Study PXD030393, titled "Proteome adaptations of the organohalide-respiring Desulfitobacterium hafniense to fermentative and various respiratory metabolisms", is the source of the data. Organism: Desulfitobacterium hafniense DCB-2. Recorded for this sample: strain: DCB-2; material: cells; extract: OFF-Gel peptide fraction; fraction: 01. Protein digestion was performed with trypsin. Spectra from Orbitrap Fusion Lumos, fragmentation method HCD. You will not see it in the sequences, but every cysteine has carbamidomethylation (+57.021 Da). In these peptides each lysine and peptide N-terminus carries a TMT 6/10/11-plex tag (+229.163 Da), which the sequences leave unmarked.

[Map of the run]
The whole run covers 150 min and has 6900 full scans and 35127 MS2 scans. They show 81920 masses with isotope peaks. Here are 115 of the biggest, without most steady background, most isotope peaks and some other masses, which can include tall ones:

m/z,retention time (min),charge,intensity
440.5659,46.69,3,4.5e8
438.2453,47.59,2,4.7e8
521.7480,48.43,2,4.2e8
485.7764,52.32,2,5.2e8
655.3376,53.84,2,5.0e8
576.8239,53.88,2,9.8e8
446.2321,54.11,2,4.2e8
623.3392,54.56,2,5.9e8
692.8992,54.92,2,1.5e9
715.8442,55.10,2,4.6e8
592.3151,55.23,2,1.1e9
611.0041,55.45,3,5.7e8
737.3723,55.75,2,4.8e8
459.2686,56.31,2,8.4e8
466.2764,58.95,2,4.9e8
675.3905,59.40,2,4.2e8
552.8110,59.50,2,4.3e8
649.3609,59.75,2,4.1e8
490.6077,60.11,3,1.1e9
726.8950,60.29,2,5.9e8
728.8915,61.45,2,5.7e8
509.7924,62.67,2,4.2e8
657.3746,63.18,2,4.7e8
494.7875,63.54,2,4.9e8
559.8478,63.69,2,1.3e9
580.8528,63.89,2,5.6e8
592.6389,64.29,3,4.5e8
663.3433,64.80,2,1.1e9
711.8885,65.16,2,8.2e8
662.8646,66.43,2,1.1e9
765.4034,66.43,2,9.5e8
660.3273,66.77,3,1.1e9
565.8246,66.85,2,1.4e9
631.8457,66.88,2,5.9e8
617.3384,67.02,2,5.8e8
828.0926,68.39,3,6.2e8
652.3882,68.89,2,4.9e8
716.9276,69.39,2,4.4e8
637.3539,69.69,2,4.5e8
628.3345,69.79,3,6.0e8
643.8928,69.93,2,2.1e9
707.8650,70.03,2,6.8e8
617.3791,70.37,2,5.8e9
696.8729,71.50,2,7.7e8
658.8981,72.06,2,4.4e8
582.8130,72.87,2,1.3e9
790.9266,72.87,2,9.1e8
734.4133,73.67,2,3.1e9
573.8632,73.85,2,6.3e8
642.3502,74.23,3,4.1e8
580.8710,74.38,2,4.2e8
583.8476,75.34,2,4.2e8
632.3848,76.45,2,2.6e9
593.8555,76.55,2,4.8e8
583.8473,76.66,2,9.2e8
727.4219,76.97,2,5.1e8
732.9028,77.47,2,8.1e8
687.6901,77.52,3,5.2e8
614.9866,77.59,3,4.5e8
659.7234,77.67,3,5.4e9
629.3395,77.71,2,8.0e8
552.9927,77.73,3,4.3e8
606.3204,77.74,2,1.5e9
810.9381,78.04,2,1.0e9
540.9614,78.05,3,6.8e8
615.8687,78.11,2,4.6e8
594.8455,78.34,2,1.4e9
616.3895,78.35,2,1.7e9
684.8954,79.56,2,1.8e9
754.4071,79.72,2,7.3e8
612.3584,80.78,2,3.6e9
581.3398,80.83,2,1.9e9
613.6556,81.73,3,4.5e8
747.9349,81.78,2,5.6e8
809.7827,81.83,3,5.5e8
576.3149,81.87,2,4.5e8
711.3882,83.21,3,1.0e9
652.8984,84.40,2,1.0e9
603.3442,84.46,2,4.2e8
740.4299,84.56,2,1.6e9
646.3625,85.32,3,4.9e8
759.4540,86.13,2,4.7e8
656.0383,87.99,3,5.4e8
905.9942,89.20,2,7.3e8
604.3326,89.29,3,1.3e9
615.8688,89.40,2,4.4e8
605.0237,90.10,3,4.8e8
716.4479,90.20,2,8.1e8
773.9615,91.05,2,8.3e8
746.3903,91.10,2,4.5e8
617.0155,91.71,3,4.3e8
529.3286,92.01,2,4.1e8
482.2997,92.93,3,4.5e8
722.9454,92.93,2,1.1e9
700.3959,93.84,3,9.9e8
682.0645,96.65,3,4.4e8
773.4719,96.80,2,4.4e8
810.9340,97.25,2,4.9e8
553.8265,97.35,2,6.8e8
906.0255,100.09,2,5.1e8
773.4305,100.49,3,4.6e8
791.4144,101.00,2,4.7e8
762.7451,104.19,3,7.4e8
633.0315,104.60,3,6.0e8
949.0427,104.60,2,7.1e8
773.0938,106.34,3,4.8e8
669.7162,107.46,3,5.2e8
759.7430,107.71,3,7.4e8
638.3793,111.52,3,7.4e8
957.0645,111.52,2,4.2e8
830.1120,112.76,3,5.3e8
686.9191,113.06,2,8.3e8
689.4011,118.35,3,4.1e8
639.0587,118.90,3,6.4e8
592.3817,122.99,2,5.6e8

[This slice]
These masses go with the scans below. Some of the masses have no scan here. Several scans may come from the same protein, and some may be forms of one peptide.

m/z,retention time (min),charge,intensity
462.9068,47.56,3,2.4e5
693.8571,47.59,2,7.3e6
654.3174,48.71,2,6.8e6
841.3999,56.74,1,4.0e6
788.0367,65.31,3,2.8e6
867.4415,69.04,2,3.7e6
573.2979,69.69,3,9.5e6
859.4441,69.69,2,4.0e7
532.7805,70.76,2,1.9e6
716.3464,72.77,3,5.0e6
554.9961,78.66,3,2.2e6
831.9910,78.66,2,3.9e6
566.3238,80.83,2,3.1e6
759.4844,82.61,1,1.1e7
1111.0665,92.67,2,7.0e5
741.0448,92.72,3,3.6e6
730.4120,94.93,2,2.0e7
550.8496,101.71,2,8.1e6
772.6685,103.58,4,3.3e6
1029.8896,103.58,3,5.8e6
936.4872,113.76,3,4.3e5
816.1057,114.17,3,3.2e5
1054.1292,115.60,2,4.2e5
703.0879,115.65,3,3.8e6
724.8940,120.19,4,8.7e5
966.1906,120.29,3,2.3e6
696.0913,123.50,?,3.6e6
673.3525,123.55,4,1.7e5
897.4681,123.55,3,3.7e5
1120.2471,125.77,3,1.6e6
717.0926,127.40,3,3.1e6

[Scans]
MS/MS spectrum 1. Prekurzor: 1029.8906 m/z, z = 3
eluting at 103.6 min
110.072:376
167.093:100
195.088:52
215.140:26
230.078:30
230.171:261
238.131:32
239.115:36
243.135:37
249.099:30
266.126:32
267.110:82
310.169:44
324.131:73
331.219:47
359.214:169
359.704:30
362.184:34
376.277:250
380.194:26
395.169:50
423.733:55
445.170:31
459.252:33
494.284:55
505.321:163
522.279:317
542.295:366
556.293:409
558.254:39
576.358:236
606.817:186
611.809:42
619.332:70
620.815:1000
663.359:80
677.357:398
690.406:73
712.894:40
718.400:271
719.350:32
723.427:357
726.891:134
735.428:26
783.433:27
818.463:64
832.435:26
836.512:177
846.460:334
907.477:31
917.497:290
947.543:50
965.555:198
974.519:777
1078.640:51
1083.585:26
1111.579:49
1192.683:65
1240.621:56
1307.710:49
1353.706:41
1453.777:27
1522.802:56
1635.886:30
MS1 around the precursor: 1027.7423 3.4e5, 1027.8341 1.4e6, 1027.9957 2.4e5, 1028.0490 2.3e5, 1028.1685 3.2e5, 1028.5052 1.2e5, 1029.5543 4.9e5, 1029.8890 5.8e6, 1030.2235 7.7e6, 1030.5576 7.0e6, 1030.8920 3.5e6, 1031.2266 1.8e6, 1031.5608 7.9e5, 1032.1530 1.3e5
Sequence: EYPVQAGHELVISQDNIEIFAEK, almost certain, 99%
Protein: Ribonucleoside-diphosphate reductase (Dhaf_0267, B8G0R6)
Peak annotations:
620.815,b9 2+
974.519,b7
556.293,b8 2+
677.357,b10 2+
110.072,imm H
723.427,y4
846.460,b5
522.279,b2
917.497,b6
718.400,b4
230.171,cleaved tag
376.277,y1
576.358,y3
965.555,y6
836.512,y5
359.214,b1
505.321,y2
726.891,b11 2+
167.093,internal GH-CO
267.110,internal HE
324.131,internal GHE
690.406,a4
619.332,b3
1192.683,y8
818.463,a5
1522.802,y11
1240.621,b9
494.284,a2
195.088,internal GH
1078.640,y7
947.543,y6-H2O
395.169,internal AGHE
1111.579,b8
1307.710,y9
331.219,a1
611.809,b9-H2O 2+
1353.706,b10
243.135,internal EL
239.115,internal HE-CO
362.184,internal HEL-H2O
266.126,internal AGH
445.170,internal SQDN
1635.886,y12
230.078,internal DN
249.099,internal HE-H2O
783.433,b12 2+
215.140,internal EL-CO
1083.585,a8
380.194,internal HEL

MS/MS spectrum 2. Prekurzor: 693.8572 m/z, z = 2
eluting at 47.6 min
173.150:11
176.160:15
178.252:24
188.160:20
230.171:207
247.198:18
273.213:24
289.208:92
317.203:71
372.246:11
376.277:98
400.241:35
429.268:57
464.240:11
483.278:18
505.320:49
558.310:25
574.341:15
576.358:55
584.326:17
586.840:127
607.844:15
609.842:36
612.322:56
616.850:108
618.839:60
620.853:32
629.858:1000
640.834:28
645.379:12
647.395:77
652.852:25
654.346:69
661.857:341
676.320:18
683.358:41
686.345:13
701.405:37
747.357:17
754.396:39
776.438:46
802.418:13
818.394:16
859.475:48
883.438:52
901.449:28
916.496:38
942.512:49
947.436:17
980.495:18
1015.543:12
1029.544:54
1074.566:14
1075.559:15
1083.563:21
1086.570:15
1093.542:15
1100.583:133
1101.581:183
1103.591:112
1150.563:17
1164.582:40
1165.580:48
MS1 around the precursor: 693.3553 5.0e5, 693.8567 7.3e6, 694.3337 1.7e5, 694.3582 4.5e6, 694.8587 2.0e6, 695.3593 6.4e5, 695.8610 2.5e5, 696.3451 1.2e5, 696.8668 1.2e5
Sequence: SM[Oxidation]M[Oxidation]EAAEK, highly likely, 90%
Protein: Ribonucleoside-diphosphate reductase (Dhaf_0267, B8G0R6)
Peak annotations:
661.857,parent-CH4SO 2+
230.171,cleaved tag
376.277,y1
289.208,a1
647.395,y4
317.203,b1
576.358,y3
505.320,y2
859.475,y6-CH4SO
776.438,y5
400.241,b2-CH4SO
676.320,b4-CH4SO
747.357,b5-CH4SO
947.436,b7-CH4SO
818.394,b6-CH4SO
464.240,b2

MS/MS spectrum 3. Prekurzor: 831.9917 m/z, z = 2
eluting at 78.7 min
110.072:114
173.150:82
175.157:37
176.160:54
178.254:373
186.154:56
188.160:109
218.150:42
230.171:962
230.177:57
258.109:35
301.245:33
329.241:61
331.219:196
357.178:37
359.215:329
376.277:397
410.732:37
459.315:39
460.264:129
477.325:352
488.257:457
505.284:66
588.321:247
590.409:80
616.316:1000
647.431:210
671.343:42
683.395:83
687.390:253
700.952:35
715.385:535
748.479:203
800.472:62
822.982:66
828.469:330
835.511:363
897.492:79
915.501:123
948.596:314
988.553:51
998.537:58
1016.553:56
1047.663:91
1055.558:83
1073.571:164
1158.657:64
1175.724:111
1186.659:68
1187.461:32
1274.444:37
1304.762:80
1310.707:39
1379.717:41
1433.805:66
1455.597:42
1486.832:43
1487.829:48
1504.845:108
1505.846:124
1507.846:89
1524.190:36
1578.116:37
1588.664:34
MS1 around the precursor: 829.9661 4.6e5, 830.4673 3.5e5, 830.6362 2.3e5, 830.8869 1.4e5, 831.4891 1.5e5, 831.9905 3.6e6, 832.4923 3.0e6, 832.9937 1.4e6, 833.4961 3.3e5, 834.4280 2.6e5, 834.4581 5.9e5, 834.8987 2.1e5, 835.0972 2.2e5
Sequence: EEQVLSTGITK, almost certain, 99%
Protein: Ribonucleoside-diphosphate reductase (Dhaf_0267, B8G0R6)
Peak annotations:
616.316,b3
230.171,cleaved tag
715.385,b4
488.257,b2
376.277,y1
835.511,y6
477.325,y2
828.469,b5
359.215,b1
948.596,y7
687.390,a4
588.321,a3
647.431,y4
748.479,y5
331.219,a1
1073.571,b8
460.264,a2
915.501,b6
1175.724,y9
1047.663,y8
1055.558,b8-H2O
590.409,y3
1304.762,y10
897.492,b6-H2O
1186.659,b9
822.982,parent-H2O 2+
1158.657,a9
800.472,a5
998.537,b7-H2O
1016.553,b7
988.553,a7
459.315,y2-H2O
357.178,internal EQV
258.109,internal EQ

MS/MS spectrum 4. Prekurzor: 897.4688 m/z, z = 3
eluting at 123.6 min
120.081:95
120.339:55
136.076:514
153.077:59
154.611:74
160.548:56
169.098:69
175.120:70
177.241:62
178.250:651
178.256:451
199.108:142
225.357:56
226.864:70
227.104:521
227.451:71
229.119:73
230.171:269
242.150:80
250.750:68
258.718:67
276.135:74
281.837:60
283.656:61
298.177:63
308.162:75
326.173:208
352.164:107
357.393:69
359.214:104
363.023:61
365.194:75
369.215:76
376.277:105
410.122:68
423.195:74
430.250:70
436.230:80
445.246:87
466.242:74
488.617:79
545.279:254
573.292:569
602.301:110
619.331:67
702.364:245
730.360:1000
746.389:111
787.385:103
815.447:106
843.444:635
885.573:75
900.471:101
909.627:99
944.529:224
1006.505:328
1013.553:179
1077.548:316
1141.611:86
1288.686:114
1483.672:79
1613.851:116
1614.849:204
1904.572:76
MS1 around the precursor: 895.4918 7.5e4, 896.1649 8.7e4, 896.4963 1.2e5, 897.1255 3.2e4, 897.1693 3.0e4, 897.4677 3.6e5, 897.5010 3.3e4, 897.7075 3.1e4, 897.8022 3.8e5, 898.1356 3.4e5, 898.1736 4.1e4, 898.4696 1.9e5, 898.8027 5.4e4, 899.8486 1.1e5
Sequence: EADGQLYAPEVFQLIVDHAW[Trp->Kynurenin]R, highly likely, 90%
Protein: Ribonucleoside-diphosphate reductase (Dhaf_0267, B8G0R6)
Peak annotations:
730.360,b5
843.444,b6
573.292,y4
227.104,internal PE
136.076,imm Y
1006.505,b7
1077.548,b8
230.171,cleaved tag
545.279,b3
702.364,a5
326.173,internal PEV
1614.849,y13 isotope
1013.553,y8
199.108,internal PE-CO
1613.851,y13
1288.686,y10
602.301,b4
352.164,internal VDH
815.447,a6
359.214,b1
787.385,y6
900.471,y7
120.081,imm F
445.246,internal LYAP
1141.611,y9
436.230,y3
242.150,internal QL
308.162,internal PEV-H2O
365.194,y2
276.135,internal FQ
229.119,internal EV
430.250,b2
175.120,y1
169.098,internal AP

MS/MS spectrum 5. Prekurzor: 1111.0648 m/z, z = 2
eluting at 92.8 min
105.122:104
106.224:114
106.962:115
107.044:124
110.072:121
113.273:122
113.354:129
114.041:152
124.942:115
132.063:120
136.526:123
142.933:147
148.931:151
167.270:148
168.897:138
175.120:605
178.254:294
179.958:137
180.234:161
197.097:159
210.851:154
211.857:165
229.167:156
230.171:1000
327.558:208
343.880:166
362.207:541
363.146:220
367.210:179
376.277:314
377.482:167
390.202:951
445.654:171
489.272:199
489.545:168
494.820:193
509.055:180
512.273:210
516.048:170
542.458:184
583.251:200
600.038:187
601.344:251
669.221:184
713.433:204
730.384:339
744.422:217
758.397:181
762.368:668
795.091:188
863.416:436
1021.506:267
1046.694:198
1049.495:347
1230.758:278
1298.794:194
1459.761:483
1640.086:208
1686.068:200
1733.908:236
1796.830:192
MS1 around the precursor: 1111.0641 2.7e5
Sequence: CVTGDTWVLTEEGAAQVR, highly likely, 90%
Protein: Ribonucleoside-diphosphate reductase (Dhaf_0267, B8G0R6)
Peak annotations:
230.171,cleaved tag
390.202,b1
762.368,b5
175.120,y1
362.207,a1
1459.761,y13
863.416,b6
1049.495,b7
730.384,y7
1021.506,a7
601.344,y6
489.272,b2

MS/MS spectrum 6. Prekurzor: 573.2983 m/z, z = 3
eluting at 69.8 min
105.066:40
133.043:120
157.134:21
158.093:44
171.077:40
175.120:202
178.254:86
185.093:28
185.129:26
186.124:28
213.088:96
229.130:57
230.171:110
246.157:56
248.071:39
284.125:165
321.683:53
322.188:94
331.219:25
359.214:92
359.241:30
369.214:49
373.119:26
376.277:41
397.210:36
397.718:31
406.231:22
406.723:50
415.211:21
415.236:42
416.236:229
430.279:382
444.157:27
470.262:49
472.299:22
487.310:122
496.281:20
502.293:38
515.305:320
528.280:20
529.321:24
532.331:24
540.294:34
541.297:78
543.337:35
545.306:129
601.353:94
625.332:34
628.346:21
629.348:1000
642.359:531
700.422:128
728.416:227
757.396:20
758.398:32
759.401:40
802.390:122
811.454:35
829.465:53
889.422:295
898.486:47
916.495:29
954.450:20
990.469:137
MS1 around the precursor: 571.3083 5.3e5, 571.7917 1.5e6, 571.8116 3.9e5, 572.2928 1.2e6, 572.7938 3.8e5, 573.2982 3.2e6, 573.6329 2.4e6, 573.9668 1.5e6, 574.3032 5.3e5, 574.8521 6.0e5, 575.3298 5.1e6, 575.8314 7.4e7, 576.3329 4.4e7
Sequence: EGVNVTSCPDAIAR, almost certain, 99%
Protein: Ribonucleoside-diphosphate reductase (Dhaf_0267, B8G0R6)
Peak annotations:
629.348,b4
642.359,y6
430.279,y4
515.305,b3
889.422,y8
416.236,b2
728.416,b5
175.120,y1
284.125,internal PDA
990.469,y9
545.306,y5
700.422,a5
487.310,a3
802.390,y7
133.043,imm C(cam)
230.171,cleaved tag
213.088,internal PD
601.353,a4
359.214,b1
229.130,y2-NH3
246.157,y2
829.465,b6
321.683,y6 2+
898.486,b7-H2O
158.093,y1-NH3
248.071,internal SC
397.210,internal PDAI
811.454,b6-H2O
625.332,y6-NH3
359.241,y3
916.495,b7
185.093,internal PD-CO
444.157,internal CPDA
185.129,internal AI
373.119,internal CPD
331.219,a1
157.134,internal AI-CO
528.280,y5-NH3

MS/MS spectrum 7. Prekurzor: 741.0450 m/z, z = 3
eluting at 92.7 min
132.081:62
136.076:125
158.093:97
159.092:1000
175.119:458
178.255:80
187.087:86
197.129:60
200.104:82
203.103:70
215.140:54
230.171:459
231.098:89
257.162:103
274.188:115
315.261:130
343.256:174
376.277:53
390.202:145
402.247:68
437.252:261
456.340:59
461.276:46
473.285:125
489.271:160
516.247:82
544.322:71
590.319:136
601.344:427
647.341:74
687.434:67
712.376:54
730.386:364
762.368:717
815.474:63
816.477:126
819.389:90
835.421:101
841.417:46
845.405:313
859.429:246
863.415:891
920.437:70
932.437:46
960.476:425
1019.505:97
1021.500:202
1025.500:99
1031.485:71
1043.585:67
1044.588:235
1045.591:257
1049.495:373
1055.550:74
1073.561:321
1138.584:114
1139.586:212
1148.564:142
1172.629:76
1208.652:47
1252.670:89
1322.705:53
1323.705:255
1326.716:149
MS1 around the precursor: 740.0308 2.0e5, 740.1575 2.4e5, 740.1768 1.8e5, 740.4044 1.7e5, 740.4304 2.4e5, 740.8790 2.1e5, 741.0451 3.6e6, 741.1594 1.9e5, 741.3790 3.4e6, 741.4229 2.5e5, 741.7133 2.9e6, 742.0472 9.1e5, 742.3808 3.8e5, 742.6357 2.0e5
Same neutral mass as scan 5, in a different charge state and at about the same time. Recurring here: scan 5's b1, b2, b5, b6, b7, y1, y6 and y7.
Sequence: CVTGDTWVLTEEGAAQVR, almost certain, 99%
Protein: Ribonucleoside-diphosphate reductase (Dhaf_0267, B8G0R6)
Peak annotations:
159.092,imm W
863.415,b6
762.368,b5
230.171,cleaved tag
175.119,y1
601.344,y6
960.476,y9
1049.495,b7
730.386,y7
1073.561,y10
845.405,b6-H2O
859.429,y8
1021.500,a7
489.271,b2
390.202,b1
1148.564,b8
590.319,b3
473.285,y4
274.188,y2
257.162,y2-NH3
835.421,a6
158.093,y1-NH3
231.098,internal TE
200.104,internal AQ
1172.629,y11
647.341,b4
1055.550,y10-H2O
544.322,y5
1031.485,b7-H2O
203.103,internal TE-CO
402.247,y3
197.129,internal LT-H2O
712.376,y7-H2O
215.140,internal LT
841.417,y8-H2O
461.276,a2

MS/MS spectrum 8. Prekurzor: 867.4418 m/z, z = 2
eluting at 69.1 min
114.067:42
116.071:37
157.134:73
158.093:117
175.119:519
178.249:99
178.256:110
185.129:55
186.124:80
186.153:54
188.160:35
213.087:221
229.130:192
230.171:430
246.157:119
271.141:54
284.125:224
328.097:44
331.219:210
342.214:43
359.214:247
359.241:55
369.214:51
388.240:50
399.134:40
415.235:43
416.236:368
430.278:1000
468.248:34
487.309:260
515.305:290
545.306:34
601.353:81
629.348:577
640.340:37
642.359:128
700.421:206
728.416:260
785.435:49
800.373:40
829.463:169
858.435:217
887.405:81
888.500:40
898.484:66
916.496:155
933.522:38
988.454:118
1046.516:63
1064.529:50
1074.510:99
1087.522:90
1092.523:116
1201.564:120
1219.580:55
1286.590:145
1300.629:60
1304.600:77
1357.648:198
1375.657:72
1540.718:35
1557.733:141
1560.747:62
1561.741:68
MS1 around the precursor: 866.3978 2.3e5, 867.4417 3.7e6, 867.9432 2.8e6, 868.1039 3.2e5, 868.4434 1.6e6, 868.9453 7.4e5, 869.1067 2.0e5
Relative to scan 6, this peptide measures about 16.00 Da heavier. The peaks in common include that scan's b5, b6, b7, y1, y2, y3, y4 and y5.
Sequence: EGVNVTSCP[Oxidation]DAIAR, more likely than not, 70%
Protein: Ribonucleoside-diphosphate reductase (Dhaf_0267, B8G0R6), if the peptide is right
Peak annotations:
430.278,y4
629.348,b4
175.119,y1
230.171,cleaved tag
416.236,b2
515.305,b3
487.309,a3
728.416,b5
359.214,b1
858.435,parent-H2O 2+
331.219,a1
700.421,a5
229.130,y2-NH3
829.463,b6
916.496,b7
1286.590,b10-H2O
1201.564,y11-H2O
246.157,y2
988.454,y9-H2O
158.093,y1-NH3
1087.522,y10-H2O
601.353,a4
887.405,y8-H2O
1304.600,b10
157.134,internal AI-CO
898.484,b7-H2O
1300.629,y12-H2O
185.129,internal AI
359.241,y3
1219.580,y11
271.141,internal GVN
388.240,a2
342.214,y3-NH3
800.373,y7-H2O
888.500,a7
640.340,y6-H2O
545.306,y5

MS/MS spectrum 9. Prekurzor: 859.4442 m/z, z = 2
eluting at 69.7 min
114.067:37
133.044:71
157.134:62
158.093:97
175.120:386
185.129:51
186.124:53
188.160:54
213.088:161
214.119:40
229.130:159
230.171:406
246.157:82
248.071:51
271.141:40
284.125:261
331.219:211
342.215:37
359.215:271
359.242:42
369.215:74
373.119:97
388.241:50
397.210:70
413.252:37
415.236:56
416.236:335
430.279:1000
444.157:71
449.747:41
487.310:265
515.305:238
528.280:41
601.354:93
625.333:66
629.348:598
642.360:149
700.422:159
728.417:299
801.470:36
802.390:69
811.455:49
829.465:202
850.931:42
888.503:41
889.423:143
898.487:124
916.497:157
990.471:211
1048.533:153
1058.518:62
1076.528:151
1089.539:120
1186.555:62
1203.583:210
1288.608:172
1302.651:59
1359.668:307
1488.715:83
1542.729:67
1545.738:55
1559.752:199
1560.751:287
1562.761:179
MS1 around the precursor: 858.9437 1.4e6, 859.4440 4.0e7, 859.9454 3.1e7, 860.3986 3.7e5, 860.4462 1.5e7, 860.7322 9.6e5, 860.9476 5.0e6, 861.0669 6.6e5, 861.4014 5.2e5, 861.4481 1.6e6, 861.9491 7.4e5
Same neutral mass as scan 6, in a different charge state and at about the same time. The peaks in common include scan 6's y1, y2, y3, y4, y6, y7, y8 and y9.
Sequence: EGVNVTSCPDAIAR, almost certain, 99%
Protein: Ribonucleoside-diphosphate reductase (Dhaf_0267, B8G0R6)
Peak annotations:
430.279,y4
629.348,b4
230.171,cleaved tag
175.120,y1
416.236,b2
728.417,b5
359.215,b1
487.310,a3
284.125,internal PDA
515.305,b3
990.471,y9
331.219,a1
1203.583,y11
829.465,b6
1288.608,b10
213.088,internal PD
700.422,a5
229.130,y2-NH3
916.497,b7
1048.533,a8
1076.528,b8
642.360,y6
889.423,y8
898.487,b7-H2O
1089.539,y10
158.093,y1-NH3
373.119,internal CPD
601.354,a4
246.157,y2
133.044,imm C(cam)
444.157,internal CPDA
397.210,internal PDAI
802.390,y7
625.333,y6-NH3
1058.518,b8-H2O
157.134,internal AI-CO
1186.555,y11-NH3
1302.651,y12
186.124,internal VN-CO
248.071,internal SC
185.129,internal AI
388.241,a2
811.455,b6-H2O
359.242,y3
850.931,parent-NH3 2+
528.280,y5-NH3
888.503,a7
214.119,internal VN
271.141,internal GVN
413.252,y4-NH3
342.215,y3-NH3
801.470,a6

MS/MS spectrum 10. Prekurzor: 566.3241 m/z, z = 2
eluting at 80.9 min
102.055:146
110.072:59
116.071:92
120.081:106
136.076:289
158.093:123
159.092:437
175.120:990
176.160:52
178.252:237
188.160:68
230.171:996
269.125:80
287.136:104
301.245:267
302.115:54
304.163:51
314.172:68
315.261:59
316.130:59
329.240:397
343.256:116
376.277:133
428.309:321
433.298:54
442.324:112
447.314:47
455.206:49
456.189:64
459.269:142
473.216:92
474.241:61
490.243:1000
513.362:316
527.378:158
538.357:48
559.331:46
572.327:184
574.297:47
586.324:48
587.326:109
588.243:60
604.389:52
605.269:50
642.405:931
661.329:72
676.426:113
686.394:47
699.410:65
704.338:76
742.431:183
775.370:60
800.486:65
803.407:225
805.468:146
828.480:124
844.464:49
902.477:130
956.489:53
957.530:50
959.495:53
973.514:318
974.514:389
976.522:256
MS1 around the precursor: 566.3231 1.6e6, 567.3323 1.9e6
Sequence: VVVDWER, almost certain, 99%
Protein: Ribonucleoside-diphosphate reductase (Dhaf_0267, B8G0R6)
Peak annotations:
490.243,y3
230.171,cleaved tag
175.120,y1
642.405,b4
159.092,imm W
329.240,b1
428.309,b2
301.245,a1
803.407,y6
527.378,b3
102.055,imm E
828.480,b5
158.093,y1-NH3
287.136,y2-NH3
473.216,y3-NH3
704.338,y5
314.172,internal VVD
800.486,a5
588.243,y4-NH3
316.130,internal WE
302.115,internal DW
304.163,y2
957.530,b6
605.269,y4

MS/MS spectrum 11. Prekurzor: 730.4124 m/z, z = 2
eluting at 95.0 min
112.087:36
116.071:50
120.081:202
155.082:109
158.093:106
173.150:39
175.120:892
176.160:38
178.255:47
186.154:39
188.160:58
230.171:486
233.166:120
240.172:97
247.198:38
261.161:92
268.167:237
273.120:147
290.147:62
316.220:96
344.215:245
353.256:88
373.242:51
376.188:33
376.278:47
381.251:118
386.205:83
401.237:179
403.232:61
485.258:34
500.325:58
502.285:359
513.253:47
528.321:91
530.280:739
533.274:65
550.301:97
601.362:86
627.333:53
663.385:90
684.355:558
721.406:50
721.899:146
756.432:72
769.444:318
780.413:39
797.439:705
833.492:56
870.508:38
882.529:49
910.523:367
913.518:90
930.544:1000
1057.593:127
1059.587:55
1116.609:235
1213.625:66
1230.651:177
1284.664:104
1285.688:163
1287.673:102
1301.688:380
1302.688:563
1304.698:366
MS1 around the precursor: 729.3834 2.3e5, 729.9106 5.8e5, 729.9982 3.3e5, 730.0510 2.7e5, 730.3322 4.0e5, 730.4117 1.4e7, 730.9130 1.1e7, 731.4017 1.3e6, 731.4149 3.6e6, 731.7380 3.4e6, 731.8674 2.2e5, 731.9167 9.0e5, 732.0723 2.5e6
Sequence: NGEPGIIFLDR, almost certain, 99%
Protein: Ribonucleoside-diphosphate reductase (Dhaf_0267, B8G0R6)
Peak annotations:
930.544,y8
175.120,y1
530.280,b3
797.439,b6
684.355,b5
230.171,cleaved tag
910.523,b7
502.285,a3
769.444,a6
344.215,b1
268.167,internal PGI
1116.609,y10
120.081,imm F
401.237,b2
273.120,y2-NH3
721.899,parent-NH3 2+
1057.593,b8
233.166,internal IF-CO
381.251,internal PGII
155.082,internal PG
158.093,y1-NH3
550.301,y4
316.220,a1
261.161,internal IF
528.321,internal PGIIF
663.385,y5
913.518,y8-NH3
386.205,y3-NH3
533.274,y4-NH3
290.147,y2
403.232,y3
833.492,y7
1059.587,y9
627.333,b4
373.242,a2
721.406,parent-H2O 2+
882.529,a7
513.253,b3-NH3
780.413,b6-NH3
112.087,imm R-NH3
376.188,internal FLD

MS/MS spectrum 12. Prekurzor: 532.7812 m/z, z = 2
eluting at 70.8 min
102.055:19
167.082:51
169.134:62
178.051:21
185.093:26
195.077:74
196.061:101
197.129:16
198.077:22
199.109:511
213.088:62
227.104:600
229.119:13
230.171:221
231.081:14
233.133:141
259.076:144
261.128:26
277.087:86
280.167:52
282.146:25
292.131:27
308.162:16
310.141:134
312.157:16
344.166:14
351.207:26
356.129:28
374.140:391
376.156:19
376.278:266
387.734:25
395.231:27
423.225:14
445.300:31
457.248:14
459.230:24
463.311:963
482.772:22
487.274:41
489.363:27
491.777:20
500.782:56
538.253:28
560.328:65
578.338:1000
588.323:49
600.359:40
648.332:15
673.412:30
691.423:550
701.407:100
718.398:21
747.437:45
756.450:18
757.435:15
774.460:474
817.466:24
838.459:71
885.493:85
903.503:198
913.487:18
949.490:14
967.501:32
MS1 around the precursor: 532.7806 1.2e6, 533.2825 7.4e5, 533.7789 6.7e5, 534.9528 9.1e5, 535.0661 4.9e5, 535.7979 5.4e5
Sequence: no peptide assigned

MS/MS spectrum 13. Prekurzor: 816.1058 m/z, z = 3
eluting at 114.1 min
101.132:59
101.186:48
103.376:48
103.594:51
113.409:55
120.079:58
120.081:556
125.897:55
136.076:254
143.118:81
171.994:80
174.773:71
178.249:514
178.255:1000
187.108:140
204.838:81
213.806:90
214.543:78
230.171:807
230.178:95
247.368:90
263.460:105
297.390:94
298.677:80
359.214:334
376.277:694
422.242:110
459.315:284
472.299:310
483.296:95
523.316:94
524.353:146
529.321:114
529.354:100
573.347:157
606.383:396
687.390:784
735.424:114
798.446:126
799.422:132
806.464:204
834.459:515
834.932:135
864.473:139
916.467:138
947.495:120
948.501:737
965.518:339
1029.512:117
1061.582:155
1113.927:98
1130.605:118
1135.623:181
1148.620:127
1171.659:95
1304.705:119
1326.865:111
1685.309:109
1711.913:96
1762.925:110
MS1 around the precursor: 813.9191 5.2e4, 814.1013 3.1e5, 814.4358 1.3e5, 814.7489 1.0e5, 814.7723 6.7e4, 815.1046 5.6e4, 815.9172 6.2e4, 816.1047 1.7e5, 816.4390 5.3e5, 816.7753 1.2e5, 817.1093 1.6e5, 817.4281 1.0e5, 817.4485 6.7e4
Sequence: EITNFNISVGITEEFM[Oxidation]K, almost certain, 99%
Protein: Ribonucleoside-diphosphate reductase (Dhaf_0267, B8G0R6)
Peak annotations:
230.171,cleaved tag
687.390,b4
948.501,b6
376.277,y1
120.081,imm F
834.459,b5
606.383,y3-CH4SO
965.518,y6-CH4SO
359.214,b1
472.299,b2
459.315,y2-CH4SO
806.464,a5
1135.623,y8-CH4SO
573.347,b3
1061.582,b7
187.108,internal SV
864.473,y5-CH4SO
799.422,y4
1148.620,b8
1304.705,b10
1130.605,b8-H2O
1029.512,y6
735.424,y4-CH4SO
523.316,y2

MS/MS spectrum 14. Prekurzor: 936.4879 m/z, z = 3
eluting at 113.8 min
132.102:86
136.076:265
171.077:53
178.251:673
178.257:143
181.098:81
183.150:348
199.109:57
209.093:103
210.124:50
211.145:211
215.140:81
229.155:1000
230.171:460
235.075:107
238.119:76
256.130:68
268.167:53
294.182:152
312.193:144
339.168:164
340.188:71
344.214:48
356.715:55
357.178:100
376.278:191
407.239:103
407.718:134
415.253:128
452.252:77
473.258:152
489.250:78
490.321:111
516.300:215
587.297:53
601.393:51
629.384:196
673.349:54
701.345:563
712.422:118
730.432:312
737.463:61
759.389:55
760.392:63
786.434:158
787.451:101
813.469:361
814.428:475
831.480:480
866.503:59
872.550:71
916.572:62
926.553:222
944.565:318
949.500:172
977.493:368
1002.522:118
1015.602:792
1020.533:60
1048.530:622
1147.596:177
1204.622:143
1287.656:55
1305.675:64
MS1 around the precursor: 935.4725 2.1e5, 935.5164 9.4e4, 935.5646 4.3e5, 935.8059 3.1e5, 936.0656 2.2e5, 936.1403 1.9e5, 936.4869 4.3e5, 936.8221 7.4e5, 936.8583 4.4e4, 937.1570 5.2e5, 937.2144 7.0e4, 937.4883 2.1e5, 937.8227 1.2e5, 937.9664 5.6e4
Sequence: NATLTTIAPTGTISM[Oxidation]ICGASSGVEPL, more likely than not, 75%; else NATLTTIAP[Oxidation]TGTISMICGASSGVEPL, less likely, 10%
Protein: Ribonucleoside-diphosphate reductase (Dhaf_0267, B8G0R6)
Peak annotations, taking the likeliest candidate:
229.155,y2
1015.602,b8
831.480,b6
230.171,cleaved tag
813.469,b6-H2O
944.565,b7
730.432,b5
926.553,b7-H2O
516.300,b3
211.145,y2-H2O
629.384,b4
415.253,b2
712.422,b5-H2O
357.178,internal PTGT
132.102,y1
238.119,internal PTG-H2O
340.188,y3-H2O
256.130,internal PTG
916.572,a7
759.389,y8
601.393,a4
344.214,b1

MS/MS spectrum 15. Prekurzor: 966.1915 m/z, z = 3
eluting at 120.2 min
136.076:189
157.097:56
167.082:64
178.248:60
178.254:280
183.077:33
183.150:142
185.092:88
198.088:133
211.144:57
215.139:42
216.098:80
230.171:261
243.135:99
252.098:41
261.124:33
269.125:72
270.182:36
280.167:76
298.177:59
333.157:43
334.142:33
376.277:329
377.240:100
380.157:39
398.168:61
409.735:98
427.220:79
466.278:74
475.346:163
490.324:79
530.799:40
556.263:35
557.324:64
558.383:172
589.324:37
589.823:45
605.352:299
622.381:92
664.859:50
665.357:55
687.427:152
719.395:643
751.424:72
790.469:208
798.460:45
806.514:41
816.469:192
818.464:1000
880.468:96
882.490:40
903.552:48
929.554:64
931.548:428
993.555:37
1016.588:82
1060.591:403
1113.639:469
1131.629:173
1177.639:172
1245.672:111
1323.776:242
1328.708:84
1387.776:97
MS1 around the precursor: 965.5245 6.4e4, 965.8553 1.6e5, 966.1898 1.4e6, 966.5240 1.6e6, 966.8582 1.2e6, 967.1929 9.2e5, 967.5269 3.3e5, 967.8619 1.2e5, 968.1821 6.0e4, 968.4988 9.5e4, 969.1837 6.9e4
Sequence: FLDNVIEANTYPLPSIEEM[Oxidation]VK, almost certain, 99%
Protein: Ribonucleoside-diphosphate reductase (Dhaf_0267, B8G0R6)
Peak annotations:
818.464,b5
719.395,b4
1113.639,y8-CH4SO
931.548,b6
1060.591,b7
376.277,y1
605.352,b3
230.171,cleaved tag
1323.776,y10-CH4SO
790.469,a5
816.469,y5-CH4SO
136.076,imm Y
1131.629,b8
1177.639,y8
558.383,y3-CH4SO
475.346,y2
687.427,y4-CH4SO
183.150,internal PL-CO
198.088,internal NT-H2O
1245.672,b9
377.240,b1
243.135,internal IE
1387.776,y10
880.468,y5
622.381,y3
185.092,internal PS
1328.708,b10-H2O
1016.588,y7-CH4SO
216.098,internal NT
427.220,internal PSIE
490.324,b2
280.167,internal LPS-H2O
751.424,y4
929.554,y6-CH4SO
167.082,internal PS-H2O
557.324,y8-CH4SO 2+
298.177,internal LPS
211.144,internal PL
157.097,internal PS-CO
903.552,a6
589.823,y8 2+ isotope
215.139,internal IE-CO
993.555,y6
589.324,y8 2+
556.263,internal PSIEE
261.124,internal YP

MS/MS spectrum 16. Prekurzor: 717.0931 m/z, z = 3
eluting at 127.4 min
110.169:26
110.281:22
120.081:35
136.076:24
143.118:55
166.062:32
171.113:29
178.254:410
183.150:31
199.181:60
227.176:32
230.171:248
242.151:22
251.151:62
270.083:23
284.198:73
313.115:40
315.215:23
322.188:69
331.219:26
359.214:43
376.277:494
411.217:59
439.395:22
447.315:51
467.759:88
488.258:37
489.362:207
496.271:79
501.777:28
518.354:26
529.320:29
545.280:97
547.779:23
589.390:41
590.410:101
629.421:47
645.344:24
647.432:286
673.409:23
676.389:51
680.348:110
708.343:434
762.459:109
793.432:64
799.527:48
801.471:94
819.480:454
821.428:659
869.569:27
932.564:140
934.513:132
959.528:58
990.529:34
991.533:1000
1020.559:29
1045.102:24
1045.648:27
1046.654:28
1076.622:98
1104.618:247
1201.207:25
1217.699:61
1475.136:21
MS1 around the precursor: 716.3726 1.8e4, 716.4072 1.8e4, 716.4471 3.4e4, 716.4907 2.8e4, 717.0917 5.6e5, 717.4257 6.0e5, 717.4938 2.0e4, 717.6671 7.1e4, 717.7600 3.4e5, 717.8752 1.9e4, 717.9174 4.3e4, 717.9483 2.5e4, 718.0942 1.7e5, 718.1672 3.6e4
Sequence: EEGYLLGLLLGDGTLK, almost certain, 99%
Protein: Ribonucleoside-diphosphate reductase (Dhaf_0267, B8G0R6)
Peak annotations:
991.533,b7
821.428,b5
376.277,y1
819.480,y6
708.343,b4
647.432,y4
230.171,cleaved tag
1104.618,b8
489.362,y2
932.564,y7
934.513,b6
680.348,a4
762.459,y5
590.410,y3
1076.622,a8
545.280,b3
801.471,y6-H2O
284.198,internal LLG
793.432,a5
1217.699,b9
199.181,internal LL-CO
143.118,internal LG-CO
629.421,y4-H2O
359.214,b1
488.258,b2
227.176,internal LL
171.113,internal LG
1046.654,y8 isotope
1045.648,y8
331.219,a1
136.076,imm Y
315.215,y4-H2O 2+

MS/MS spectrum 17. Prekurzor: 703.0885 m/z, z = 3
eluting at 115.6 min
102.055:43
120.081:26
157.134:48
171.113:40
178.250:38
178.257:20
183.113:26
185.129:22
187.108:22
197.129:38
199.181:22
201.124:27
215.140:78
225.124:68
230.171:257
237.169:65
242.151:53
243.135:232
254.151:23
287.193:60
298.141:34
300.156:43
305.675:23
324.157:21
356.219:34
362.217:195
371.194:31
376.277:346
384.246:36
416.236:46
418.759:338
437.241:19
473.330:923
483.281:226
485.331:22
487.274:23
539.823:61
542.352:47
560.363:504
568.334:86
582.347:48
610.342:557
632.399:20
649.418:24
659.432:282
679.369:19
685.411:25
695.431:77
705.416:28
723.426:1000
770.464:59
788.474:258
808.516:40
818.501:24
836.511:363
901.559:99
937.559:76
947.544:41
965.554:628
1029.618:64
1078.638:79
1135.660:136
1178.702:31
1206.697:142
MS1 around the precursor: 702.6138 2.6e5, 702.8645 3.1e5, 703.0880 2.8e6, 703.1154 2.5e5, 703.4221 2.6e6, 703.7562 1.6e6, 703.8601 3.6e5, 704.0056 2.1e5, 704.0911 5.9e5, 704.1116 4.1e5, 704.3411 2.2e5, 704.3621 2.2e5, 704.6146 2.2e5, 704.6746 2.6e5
Sequence: GPPELLELGAIEVSPK, almost certain, 99%
Protein: GCN5-related N-acetyltransferase (Dhaf_3046, B8G008)
Peak annotations:
723.426,b5
473.330,y2
965.554,b7
610.342,b4
560.363,y3
836.511,b6
376.277,y1
659.432,y4
788.474,y5
230.171,cleaved tag
243.135,internal EL
1206.697,b10
1135.660,b9
901.559,y6
1078.638,b8
215.140,internal EL-CO
695.431,a5
937.559,a7
225.124,internal EL-H2O
237.169,y2 2+
1029.618,y8
287.193,b1
770.464,y5-H2O
242.151,internal LGA
582.347,a4
157.134,internal AI-CO
542.352,y3-H2O
102.055,imm E
300.156,internal ELG
947.544,b7-H2O
808.516,a6
171.113,internal LG
384.246,b2
356.219,internal ELL
371.194,internal ELGA
1178.702,a10
705.416,b5-H2O
818.501,b6-H2O
185.129,internal AI
187.108,internal VS
324.157,internal PPE
679.369,internal PPELLE
437.241,internal PPEL

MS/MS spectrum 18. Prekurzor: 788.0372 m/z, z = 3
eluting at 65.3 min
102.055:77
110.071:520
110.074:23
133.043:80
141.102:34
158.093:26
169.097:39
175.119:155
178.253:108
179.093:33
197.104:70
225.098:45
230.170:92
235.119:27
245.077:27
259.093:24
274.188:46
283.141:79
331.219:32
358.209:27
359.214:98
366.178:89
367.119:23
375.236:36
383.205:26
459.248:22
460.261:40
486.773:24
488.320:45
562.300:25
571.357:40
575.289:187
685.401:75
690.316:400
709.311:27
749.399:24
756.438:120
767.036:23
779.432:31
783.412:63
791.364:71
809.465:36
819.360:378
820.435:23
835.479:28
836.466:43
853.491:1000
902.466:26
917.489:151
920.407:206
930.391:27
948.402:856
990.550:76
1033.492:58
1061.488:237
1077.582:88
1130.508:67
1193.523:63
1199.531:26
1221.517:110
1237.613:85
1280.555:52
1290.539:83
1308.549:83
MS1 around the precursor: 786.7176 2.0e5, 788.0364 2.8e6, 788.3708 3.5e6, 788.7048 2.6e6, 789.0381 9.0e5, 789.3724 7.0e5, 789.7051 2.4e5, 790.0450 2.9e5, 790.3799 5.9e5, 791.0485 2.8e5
Sequence: ETDDEEICSHPANM[Oxidation]LTVR, almost certain, 99%
Protein: GCN5-related N-acetyltransferase (Dhaf_3046, B8G008)
Peak annotations:
853.491,y8-CH4SO
948.402,b6
110.071,imm H
690.316,b4
819.360,b5
1061.488,b7
920.407,a6
575.289,b3
175.119,y1
917.489,y8
756.438,y7-CH4SO
1221.517,b8
359.214,b1
230.170,cleaved tag
1077.582,y10-CH4SO
1237.613,y11-CH4SO
1308.549,b9
1290.539,b9-H2O
133.043,imm C(cam)
283.141,internal PAN
102.055,imm E
990.550,y9-CH4SO
685.401,y6-CH4SO
791.364,a5
197.104,internal SH-CO
1193.523,a8
1033.492,a7
1280.555,a9
274.188,y2
225.098,internal SH
488.320,y4
460.261,b2
571.357,y5-CH4SO
169.097,internal PA
375.236,y3
141.102,internal PA-CO
331.219,a1
358.209,y3-NH3
245.077,internal DE
235.119,internal HP
930.391,b6-H2O
158.093,y1-NH3
259.093,internal EE
749.399,y6
820.435,y7
459.248,y8 2+

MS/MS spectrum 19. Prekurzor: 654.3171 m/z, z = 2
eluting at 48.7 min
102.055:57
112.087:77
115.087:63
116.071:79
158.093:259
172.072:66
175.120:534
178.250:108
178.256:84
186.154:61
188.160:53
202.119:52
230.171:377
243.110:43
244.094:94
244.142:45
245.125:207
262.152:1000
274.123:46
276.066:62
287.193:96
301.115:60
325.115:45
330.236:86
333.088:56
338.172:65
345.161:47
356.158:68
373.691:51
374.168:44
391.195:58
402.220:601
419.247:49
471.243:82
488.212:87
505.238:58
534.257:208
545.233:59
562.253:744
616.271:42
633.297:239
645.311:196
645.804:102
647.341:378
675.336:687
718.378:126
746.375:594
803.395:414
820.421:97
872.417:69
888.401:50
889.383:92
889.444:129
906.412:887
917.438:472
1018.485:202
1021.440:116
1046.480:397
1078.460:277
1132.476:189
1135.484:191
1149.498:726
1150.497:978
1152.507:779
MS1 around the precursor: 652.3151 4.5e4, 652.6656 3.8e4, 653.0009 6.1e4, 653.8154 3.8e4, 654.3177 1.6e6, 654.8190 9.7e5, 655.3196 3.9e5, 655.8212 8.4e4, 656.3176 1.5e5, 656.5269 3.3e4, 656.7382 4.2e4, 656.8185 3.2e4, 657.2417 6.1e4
Sequence: GDCLAGNESR, almost certain, 99%
Protein: GCN5-related N-acetyltransferase (Dhaf_3046, B8G008)
Peak annotations:
262.152,y2
906.412,y8
562.253,b3
675.336,b4
402.220,b2
746.375,b5
175.120,y1
917.438,b7
803.395,b6
1046.480,b8
647.341,a4
230.171,cleaved tag
158.093,y1-NH3
633.297,y6
534.257,a3
245.125,y2-NH3
1018.485,a8
645.311,parent-H2O 2+
889.444,a7
718.378,a5
1021.440,y9
645.804,parent-NH3 2+
287.193,b1
244.094,internal NE
889.383,y8-NH3
488.212,y4-NH3
112.087,imm R-NH3
172.072,internal GN
276.066,internal DC
301.115,internal GNE
545.233,y5-NH3
391.195,y3
505.238,y4
102.055,imm E
373.691,y7 2+
888.401,y8-H2O
345.161,internal CLA
274.123,internal CL
244.142,y2-H2O
374.168,y3-NH3
243.110,internal AGN
616.271,y6-NH3

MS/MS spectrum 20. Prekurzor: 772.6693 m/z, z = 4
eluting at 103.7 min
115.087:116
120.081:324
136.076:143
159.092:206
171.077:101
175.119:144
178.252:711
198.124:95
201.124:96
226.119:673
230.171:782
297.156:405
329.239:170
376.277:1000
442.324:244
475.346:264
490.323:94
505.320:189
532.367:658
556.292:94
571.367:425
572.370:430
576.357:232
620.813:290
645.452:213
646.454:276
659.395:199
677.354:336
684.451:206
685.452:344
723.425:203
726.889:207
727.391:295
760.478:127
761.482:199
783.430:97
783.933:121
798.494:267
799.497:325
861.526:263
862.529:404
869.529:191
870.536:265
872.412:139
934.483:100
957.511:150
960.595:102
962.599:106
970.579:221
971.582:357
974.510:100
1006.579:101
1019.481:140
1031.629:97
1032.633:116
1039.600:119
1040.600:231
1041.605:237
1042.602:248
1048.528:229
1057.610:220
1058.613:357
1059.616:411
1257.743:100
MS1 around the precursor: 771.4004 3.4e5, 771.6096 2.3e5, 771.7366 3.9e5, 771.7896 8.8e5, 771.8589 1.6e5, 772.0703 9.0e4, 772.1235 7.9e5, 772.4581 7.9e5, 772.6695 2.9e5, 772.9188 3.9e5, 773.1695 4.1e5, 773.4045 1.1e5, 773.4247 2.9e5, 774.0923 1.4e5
The same neutral mass as scan 1, at another charge and at about the same time. Shared peaks include that scan's b9 2+, b10 2+, b11 2+, b12 2+, y1, y2, y3 and y4.
Sequence: EYPVQAGHELVISQDNIEIFAEK, highly likely, 90%
Protein: Ribonucleoside-diphosphate reductase (Dhaf_0267, B8G0R6)
Peak annotations:
376.277,y1
230.171,cleaved tag
677.354,b10 2+
120.081,imm F
727.391,b11 2+ isotope
620.813,b9 2+
576.357,y3
726.889,b11 2+
723.425,y4
505.320,y2
136.076,imm Y
783.933,b12 2+ isotope
974.510,b7
783.430,b12 2+
556.292,b8 2+

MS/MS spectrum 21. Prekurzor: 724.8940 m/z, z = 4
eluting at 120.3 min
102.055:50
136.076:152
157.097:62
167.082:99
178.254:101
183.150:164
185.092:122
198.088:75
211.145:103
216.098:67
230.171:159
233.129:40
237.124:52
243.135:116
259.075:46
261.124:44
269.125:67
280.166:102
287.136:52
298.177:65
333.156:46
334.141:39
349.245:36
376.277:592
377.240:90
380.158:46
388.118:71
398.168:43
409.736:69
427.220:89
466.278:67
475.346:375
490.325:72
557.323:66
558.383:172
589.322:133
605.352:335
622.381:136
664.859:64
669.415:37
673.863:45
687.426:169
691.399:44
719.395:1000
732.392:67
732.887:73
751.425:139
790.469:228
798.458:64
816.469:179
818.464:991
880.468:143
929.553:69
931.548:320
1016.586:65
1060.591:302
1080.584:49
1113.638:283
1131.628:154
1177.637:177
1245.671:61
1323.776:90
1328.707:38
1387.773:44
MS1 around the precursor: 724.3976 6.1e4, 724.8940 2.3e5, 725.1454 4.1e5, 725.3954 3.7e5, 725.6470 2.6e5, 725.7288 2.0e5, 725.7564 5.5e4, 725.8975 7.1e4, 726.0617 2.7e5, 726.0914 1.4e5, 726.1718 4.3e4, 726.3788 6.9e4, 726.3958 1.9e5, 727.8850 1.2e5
Same neutral mass as scan 15, in a different charge state and at about the same time. Recurring here: that scan's y1, y2, y3, y4, y5, y8, y8 2+ and y10.
Sequence: FLDNVIEANTYPLPSIEEM[Oxidation]VK, almost certain, 99%
Protein: Ribonucleoside-diphosphate reductase (Dhaf_0267, B8G0R6)
Peak annotations:
719.395,b4
818.464,b5
376.277,y1
475.346,y2
605.352,b3
931.548,b6
1060.591,b7
1113.638,y8-CH4SO
790.469,a5
816.469,y5-CH4SO
1177.637,y8
558.383,y3-CH4SO
687.426,y4-CH4SO
183.150,internal PL-CO
230.171,cleaved tag
1131.628,b8
136.076,imm Y
880.468,y5
751.425,y4
622.381,y3
589.322,y8 2+
185.092,internal PS
243.135,internal IE
211.145,internal PL
280.166,internal LPS-H2O
167.082,internal PS-H2O
377.240,b1
1323.776,y10-CH4SO
427.220,internal PSIE
198.088,internal NT-H2O
490.325,b2
929.553,y6-CH4SO
216.098,internal NT
269.125,internal ANT-H2O
557.323,y8-CH4SO 2+
298.177,internal LPS
1016.586,y7-CH4SO
157.097,internal PS-CO
1245.671,b9
287.136,internal ANT
102.055,imm E
1080.584,y7
261.124,internal YP
1387.773,y10
691.399,a4
233.129,internal YP-CO
1328.707,b10-H2O
349.245,a1

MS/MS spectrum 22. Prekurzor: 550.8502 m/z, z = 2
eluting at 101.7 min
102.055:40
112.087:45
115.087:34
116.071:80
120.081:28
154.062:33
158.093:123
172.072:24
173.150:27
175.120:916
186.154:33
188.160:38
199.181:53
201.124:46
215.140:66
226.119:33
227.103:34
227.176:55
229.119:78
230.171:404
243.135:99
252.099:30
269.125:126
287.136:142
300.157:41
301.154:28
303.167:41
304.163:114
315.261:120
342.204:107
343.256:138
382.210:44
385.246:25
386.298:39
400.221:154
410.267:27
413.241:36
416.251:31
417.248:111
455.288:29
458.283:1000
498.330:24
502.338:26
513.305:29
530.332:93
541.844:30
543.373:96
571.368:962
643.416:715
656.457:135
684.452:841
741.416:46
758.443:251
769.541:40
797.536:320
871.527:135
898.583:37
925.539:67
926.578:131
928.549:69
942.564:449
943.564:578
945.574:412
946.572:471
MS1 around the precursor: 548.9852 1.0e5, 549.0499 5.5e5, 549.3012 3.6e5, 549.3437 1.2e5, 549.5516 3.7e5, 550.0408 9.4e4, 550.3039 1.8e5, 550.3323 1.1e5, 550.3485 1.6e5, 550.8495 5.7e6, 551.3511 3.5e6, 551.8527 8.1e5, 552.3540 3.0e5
Sequence: LDLILER, about even, 50%; else LDIILER, about even, 50%
Protein: Uncharacterized protein (Dhaf_2700, B8FWB4)
Peak annotations, taking the likeliest candidate:
458.283,b2
571.368,b3
175.120,y1
684.452,b4
643.416,y5
230.171,cleaved tag
797.536,b5
758.443,y6
400.221,y3-NH3
287.136,y2-NH3
343.256,b1
656.457,a4
926.578,b6
158.093,y1-NH3
315.261,a1
304.163,y2
417.248,y3
342.204,internal DLI
243.135,internal LE
543.373,a3
530.332,y4
229.119,internal DL
215.140,internal LE-CO
227.176,internal LI
199.181,internal LI-CO
741.416,y6-NH3
201.124,internal DL-CO
112.087,imm R-NH3
102.055,imm E
769.541,a5
898.583,a6
541.844,parent-H2O 2+
455.288,internal DLIL
513.305,y4-NH3

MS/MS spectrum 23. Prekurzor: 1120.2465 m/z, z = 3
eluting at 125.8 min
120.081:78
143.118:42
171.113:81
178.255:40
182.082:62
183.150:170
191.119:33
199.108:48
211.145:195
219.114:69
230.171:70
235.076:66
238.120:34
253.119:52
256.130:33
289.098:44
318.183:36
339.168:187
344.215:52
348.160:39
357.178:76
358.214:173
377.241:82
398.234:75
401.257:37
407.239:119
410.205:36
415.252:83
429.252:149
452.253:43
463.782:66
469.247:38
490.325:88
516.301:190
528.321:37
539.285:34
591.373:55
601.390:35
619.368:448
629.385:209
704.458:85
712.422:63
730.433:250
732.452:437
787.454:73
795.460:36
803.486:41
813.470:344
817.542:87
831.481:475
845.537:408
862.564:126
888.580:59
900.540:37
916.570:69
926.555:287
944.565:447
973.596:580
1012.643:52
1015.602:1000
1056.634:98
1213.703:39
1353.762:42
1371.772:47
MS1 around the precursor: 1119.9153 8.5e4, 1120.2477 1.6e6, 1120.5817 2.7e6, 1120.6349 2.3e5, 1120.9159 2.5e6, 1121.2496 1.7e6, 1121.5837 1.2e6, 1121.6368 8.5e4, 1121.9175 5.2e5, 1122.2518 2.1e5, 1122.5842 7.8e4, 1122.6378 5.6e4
Sequence: NATLTTIAPTGTISM[Oxidation]ICGASSGVEPLFAVAY, more likely than not, 75%; else NATLTTIAPTGTISMICGASSGVEP[Oxidation]LFAVAY, less likely, 15%
Protein: Ribonucleoside-diphosphate reductase (Dhaf_0267, B8G0R6)
Peak annotations, taking the likeliest candidate:
1015.602,b8
831.481,b6
944.565,b7
813.470,b6-H2O
926.555,b7-H2O
730.433,b5
629.385,b4
211.145,internal PL
516.301,b3
358.214,internal PLF
183.150,internal PL-CO
429.252,internal PLFA
415.252,b2
171.113,internal AV
120.081,imm F
357.178,internal PTGT
230.171,cleaved tag
916.570,a7
219.114,internal FA
235.076,internal SM[Oxidation]
712.422,b5-H2O
182.082,y1
253.119,y2
344.215,b1
199.108,internal PT
1371.772,b12
289.098,internal CGA
143.118,internal AV-CO
1353.762,b12-H2O
803.486,a6
1213.703,b10
348.160,internal ISM[Oxidation]
528.321,internal PLFAV
318.183,internal FAV
601.390,a4
238.120,internal PTG-H2O
191.119,internal FA-CO
256.130,internal PTG

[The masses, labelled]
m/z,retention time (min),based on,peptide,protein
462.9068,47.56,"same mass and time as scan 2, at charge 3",SM[Oxidation]M[Oxidation]EAAEK,Ribonucleoside-diphosphate reductase (B8G0R6)
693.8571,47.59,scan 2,SM[Oxidation]M[Oxidation]EAAEK,Ribonucleoside-diphosphate reductase (B8G0R6)
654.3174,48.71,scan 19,GDCLAGNESR,GCN5-related N-acetyltransferase (B8G008)
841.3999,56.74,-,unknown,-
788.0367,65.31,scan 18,ETDDEEICSHPANM[Oxidation]LTVR,GCN5-related N-acetyltransferase (B8G008)
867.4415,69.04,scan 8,EGVNVTSCP[Oxidation]DAIAR (uncertain),"Ribonucleoside-diphosphate reductase (B8G0R6), if the peptide is right"
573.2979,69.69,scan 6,EGVNVTSCPDAIAR,Ribonucleoside-diphosphate reductase (B8G0R6)
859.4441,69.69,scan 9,EGVNVTSCPDAIAR,Ribonucleoside-diphosphate reductase (B8G0R6)
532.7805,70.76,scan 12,unknown,-
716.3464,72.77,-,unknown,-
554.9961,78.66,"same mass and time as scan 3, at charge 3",EEQVLSTGITK,Ribonucleoside-diphosphate reductase (B8G0R6)
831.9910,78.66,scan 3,EEQVLSTGITK,Ribonucleoside-diphosphate reductase (B8G0R6)
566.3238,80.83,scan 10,VVVDWER,Ribonucleoside-diphosphate reductase (B8G0R6)
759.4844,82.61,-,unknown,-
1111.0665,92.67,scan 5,CVTGDTWVLTEEGAAQVR,Ribonucleoside-diphosphate reductase (B8G0R6)
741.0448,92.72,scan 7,CVTGDTWVLTEEGAAQVR,Ribonucleoside-diphosphate reductase (B8G0R6)
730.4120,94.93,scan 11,NGEPGIIFLDR,Ribonucleoside-diphosphate reductase (B8G0R6)
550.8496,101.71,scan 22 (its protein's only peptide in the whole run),LDLILER (I or L uncertain),Uncharacterized protein (B8FWB4) (rests on one peptide)
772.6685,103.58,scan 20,EYPVQAGHELVISQDNIEIFAEK,Ribonucleoside-diphosphate reductase (B8G0R6)
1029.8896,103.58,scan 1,EYPVQAGHELVISQDNIEIFAEK,Ribonucleoside-diphosphate reductase (B8G0R6)
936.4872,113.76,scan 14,NATLTTIAPTGTISM[Oxidation]ICGASSGVEPL (site uncertain),Ribonucleoside-diphosphate reductase (B8G0R6)
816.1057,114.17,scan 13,EITNFNISVGITEEFM[Oxidation]K,Ribonucleoside-diphosphate reductase (B8G0R6)
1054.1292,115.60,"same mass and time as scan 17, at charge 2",GPPELLELGAIEVSPK,GCN5-related N-acetyltransferase (B8G008)
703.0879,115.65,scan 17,GPPELLELGAIEVSPK,GCN5-related N-acetyltransferase (B8G008)
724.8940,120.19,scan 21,FLDNVIEANTYPLPSIEEM[Oxidation]VK,Ribonucleoside-diphosphate reductase (B8G0R6)
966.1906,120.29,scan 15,FLDNVIEANTYPLPSIEEM[Oxidation]VK,Ribonucleoside-diphosphate reductase (B8G0R6)
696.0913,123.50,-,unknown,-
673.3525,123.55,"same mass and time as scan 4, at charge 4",EADGQLYAPEVFQLIVDHAW[Trp->Kynurenin]R,Ribonucleoside-diphosphate reductase (B8G0R6)
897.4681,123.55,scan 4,EADGQLYAPEVFQLIVDHAW[Trp->Kynurenin]R,Ribonucleoside-diphosphate reductase (B8G0R6)
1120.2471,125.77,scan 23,NATLTTIAPTGTISM[Oxidation]ICGASSGVEPLFAVAY (site uncertain),Ribonucleoside-diphosphate reductase (B8G0R6)
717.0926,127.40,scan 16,EEGYLLGLLLGDGTLK,Ribonucleoside-diphosphate reductase (B8G0R6)

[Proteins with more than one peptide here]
- Scans 1, 2, 3, 4, 5, 6, 7, 9, 10, 11, 13, 14, 15, 16, 20, 21 and 23: 13 peptides of Ribonucleoside-diphosphate reductase (Dhaf_0267, B8G0R6). These scans cover residues 201-217, 234-265, 284-301, 395-410, 427-434, 564-586, 679-685, 696-716, 789-819, 939-949 and 1063-1076 of its 1153 residues. Scan 8 may belong here too.
- Scans 17, 18 and 19: 3 peptides of GCN5-related N-acetyltransferase (Dhaf_3046, B8G008). These scans cover residues 83-98, 161-178 and 202-211 of its 217 residues.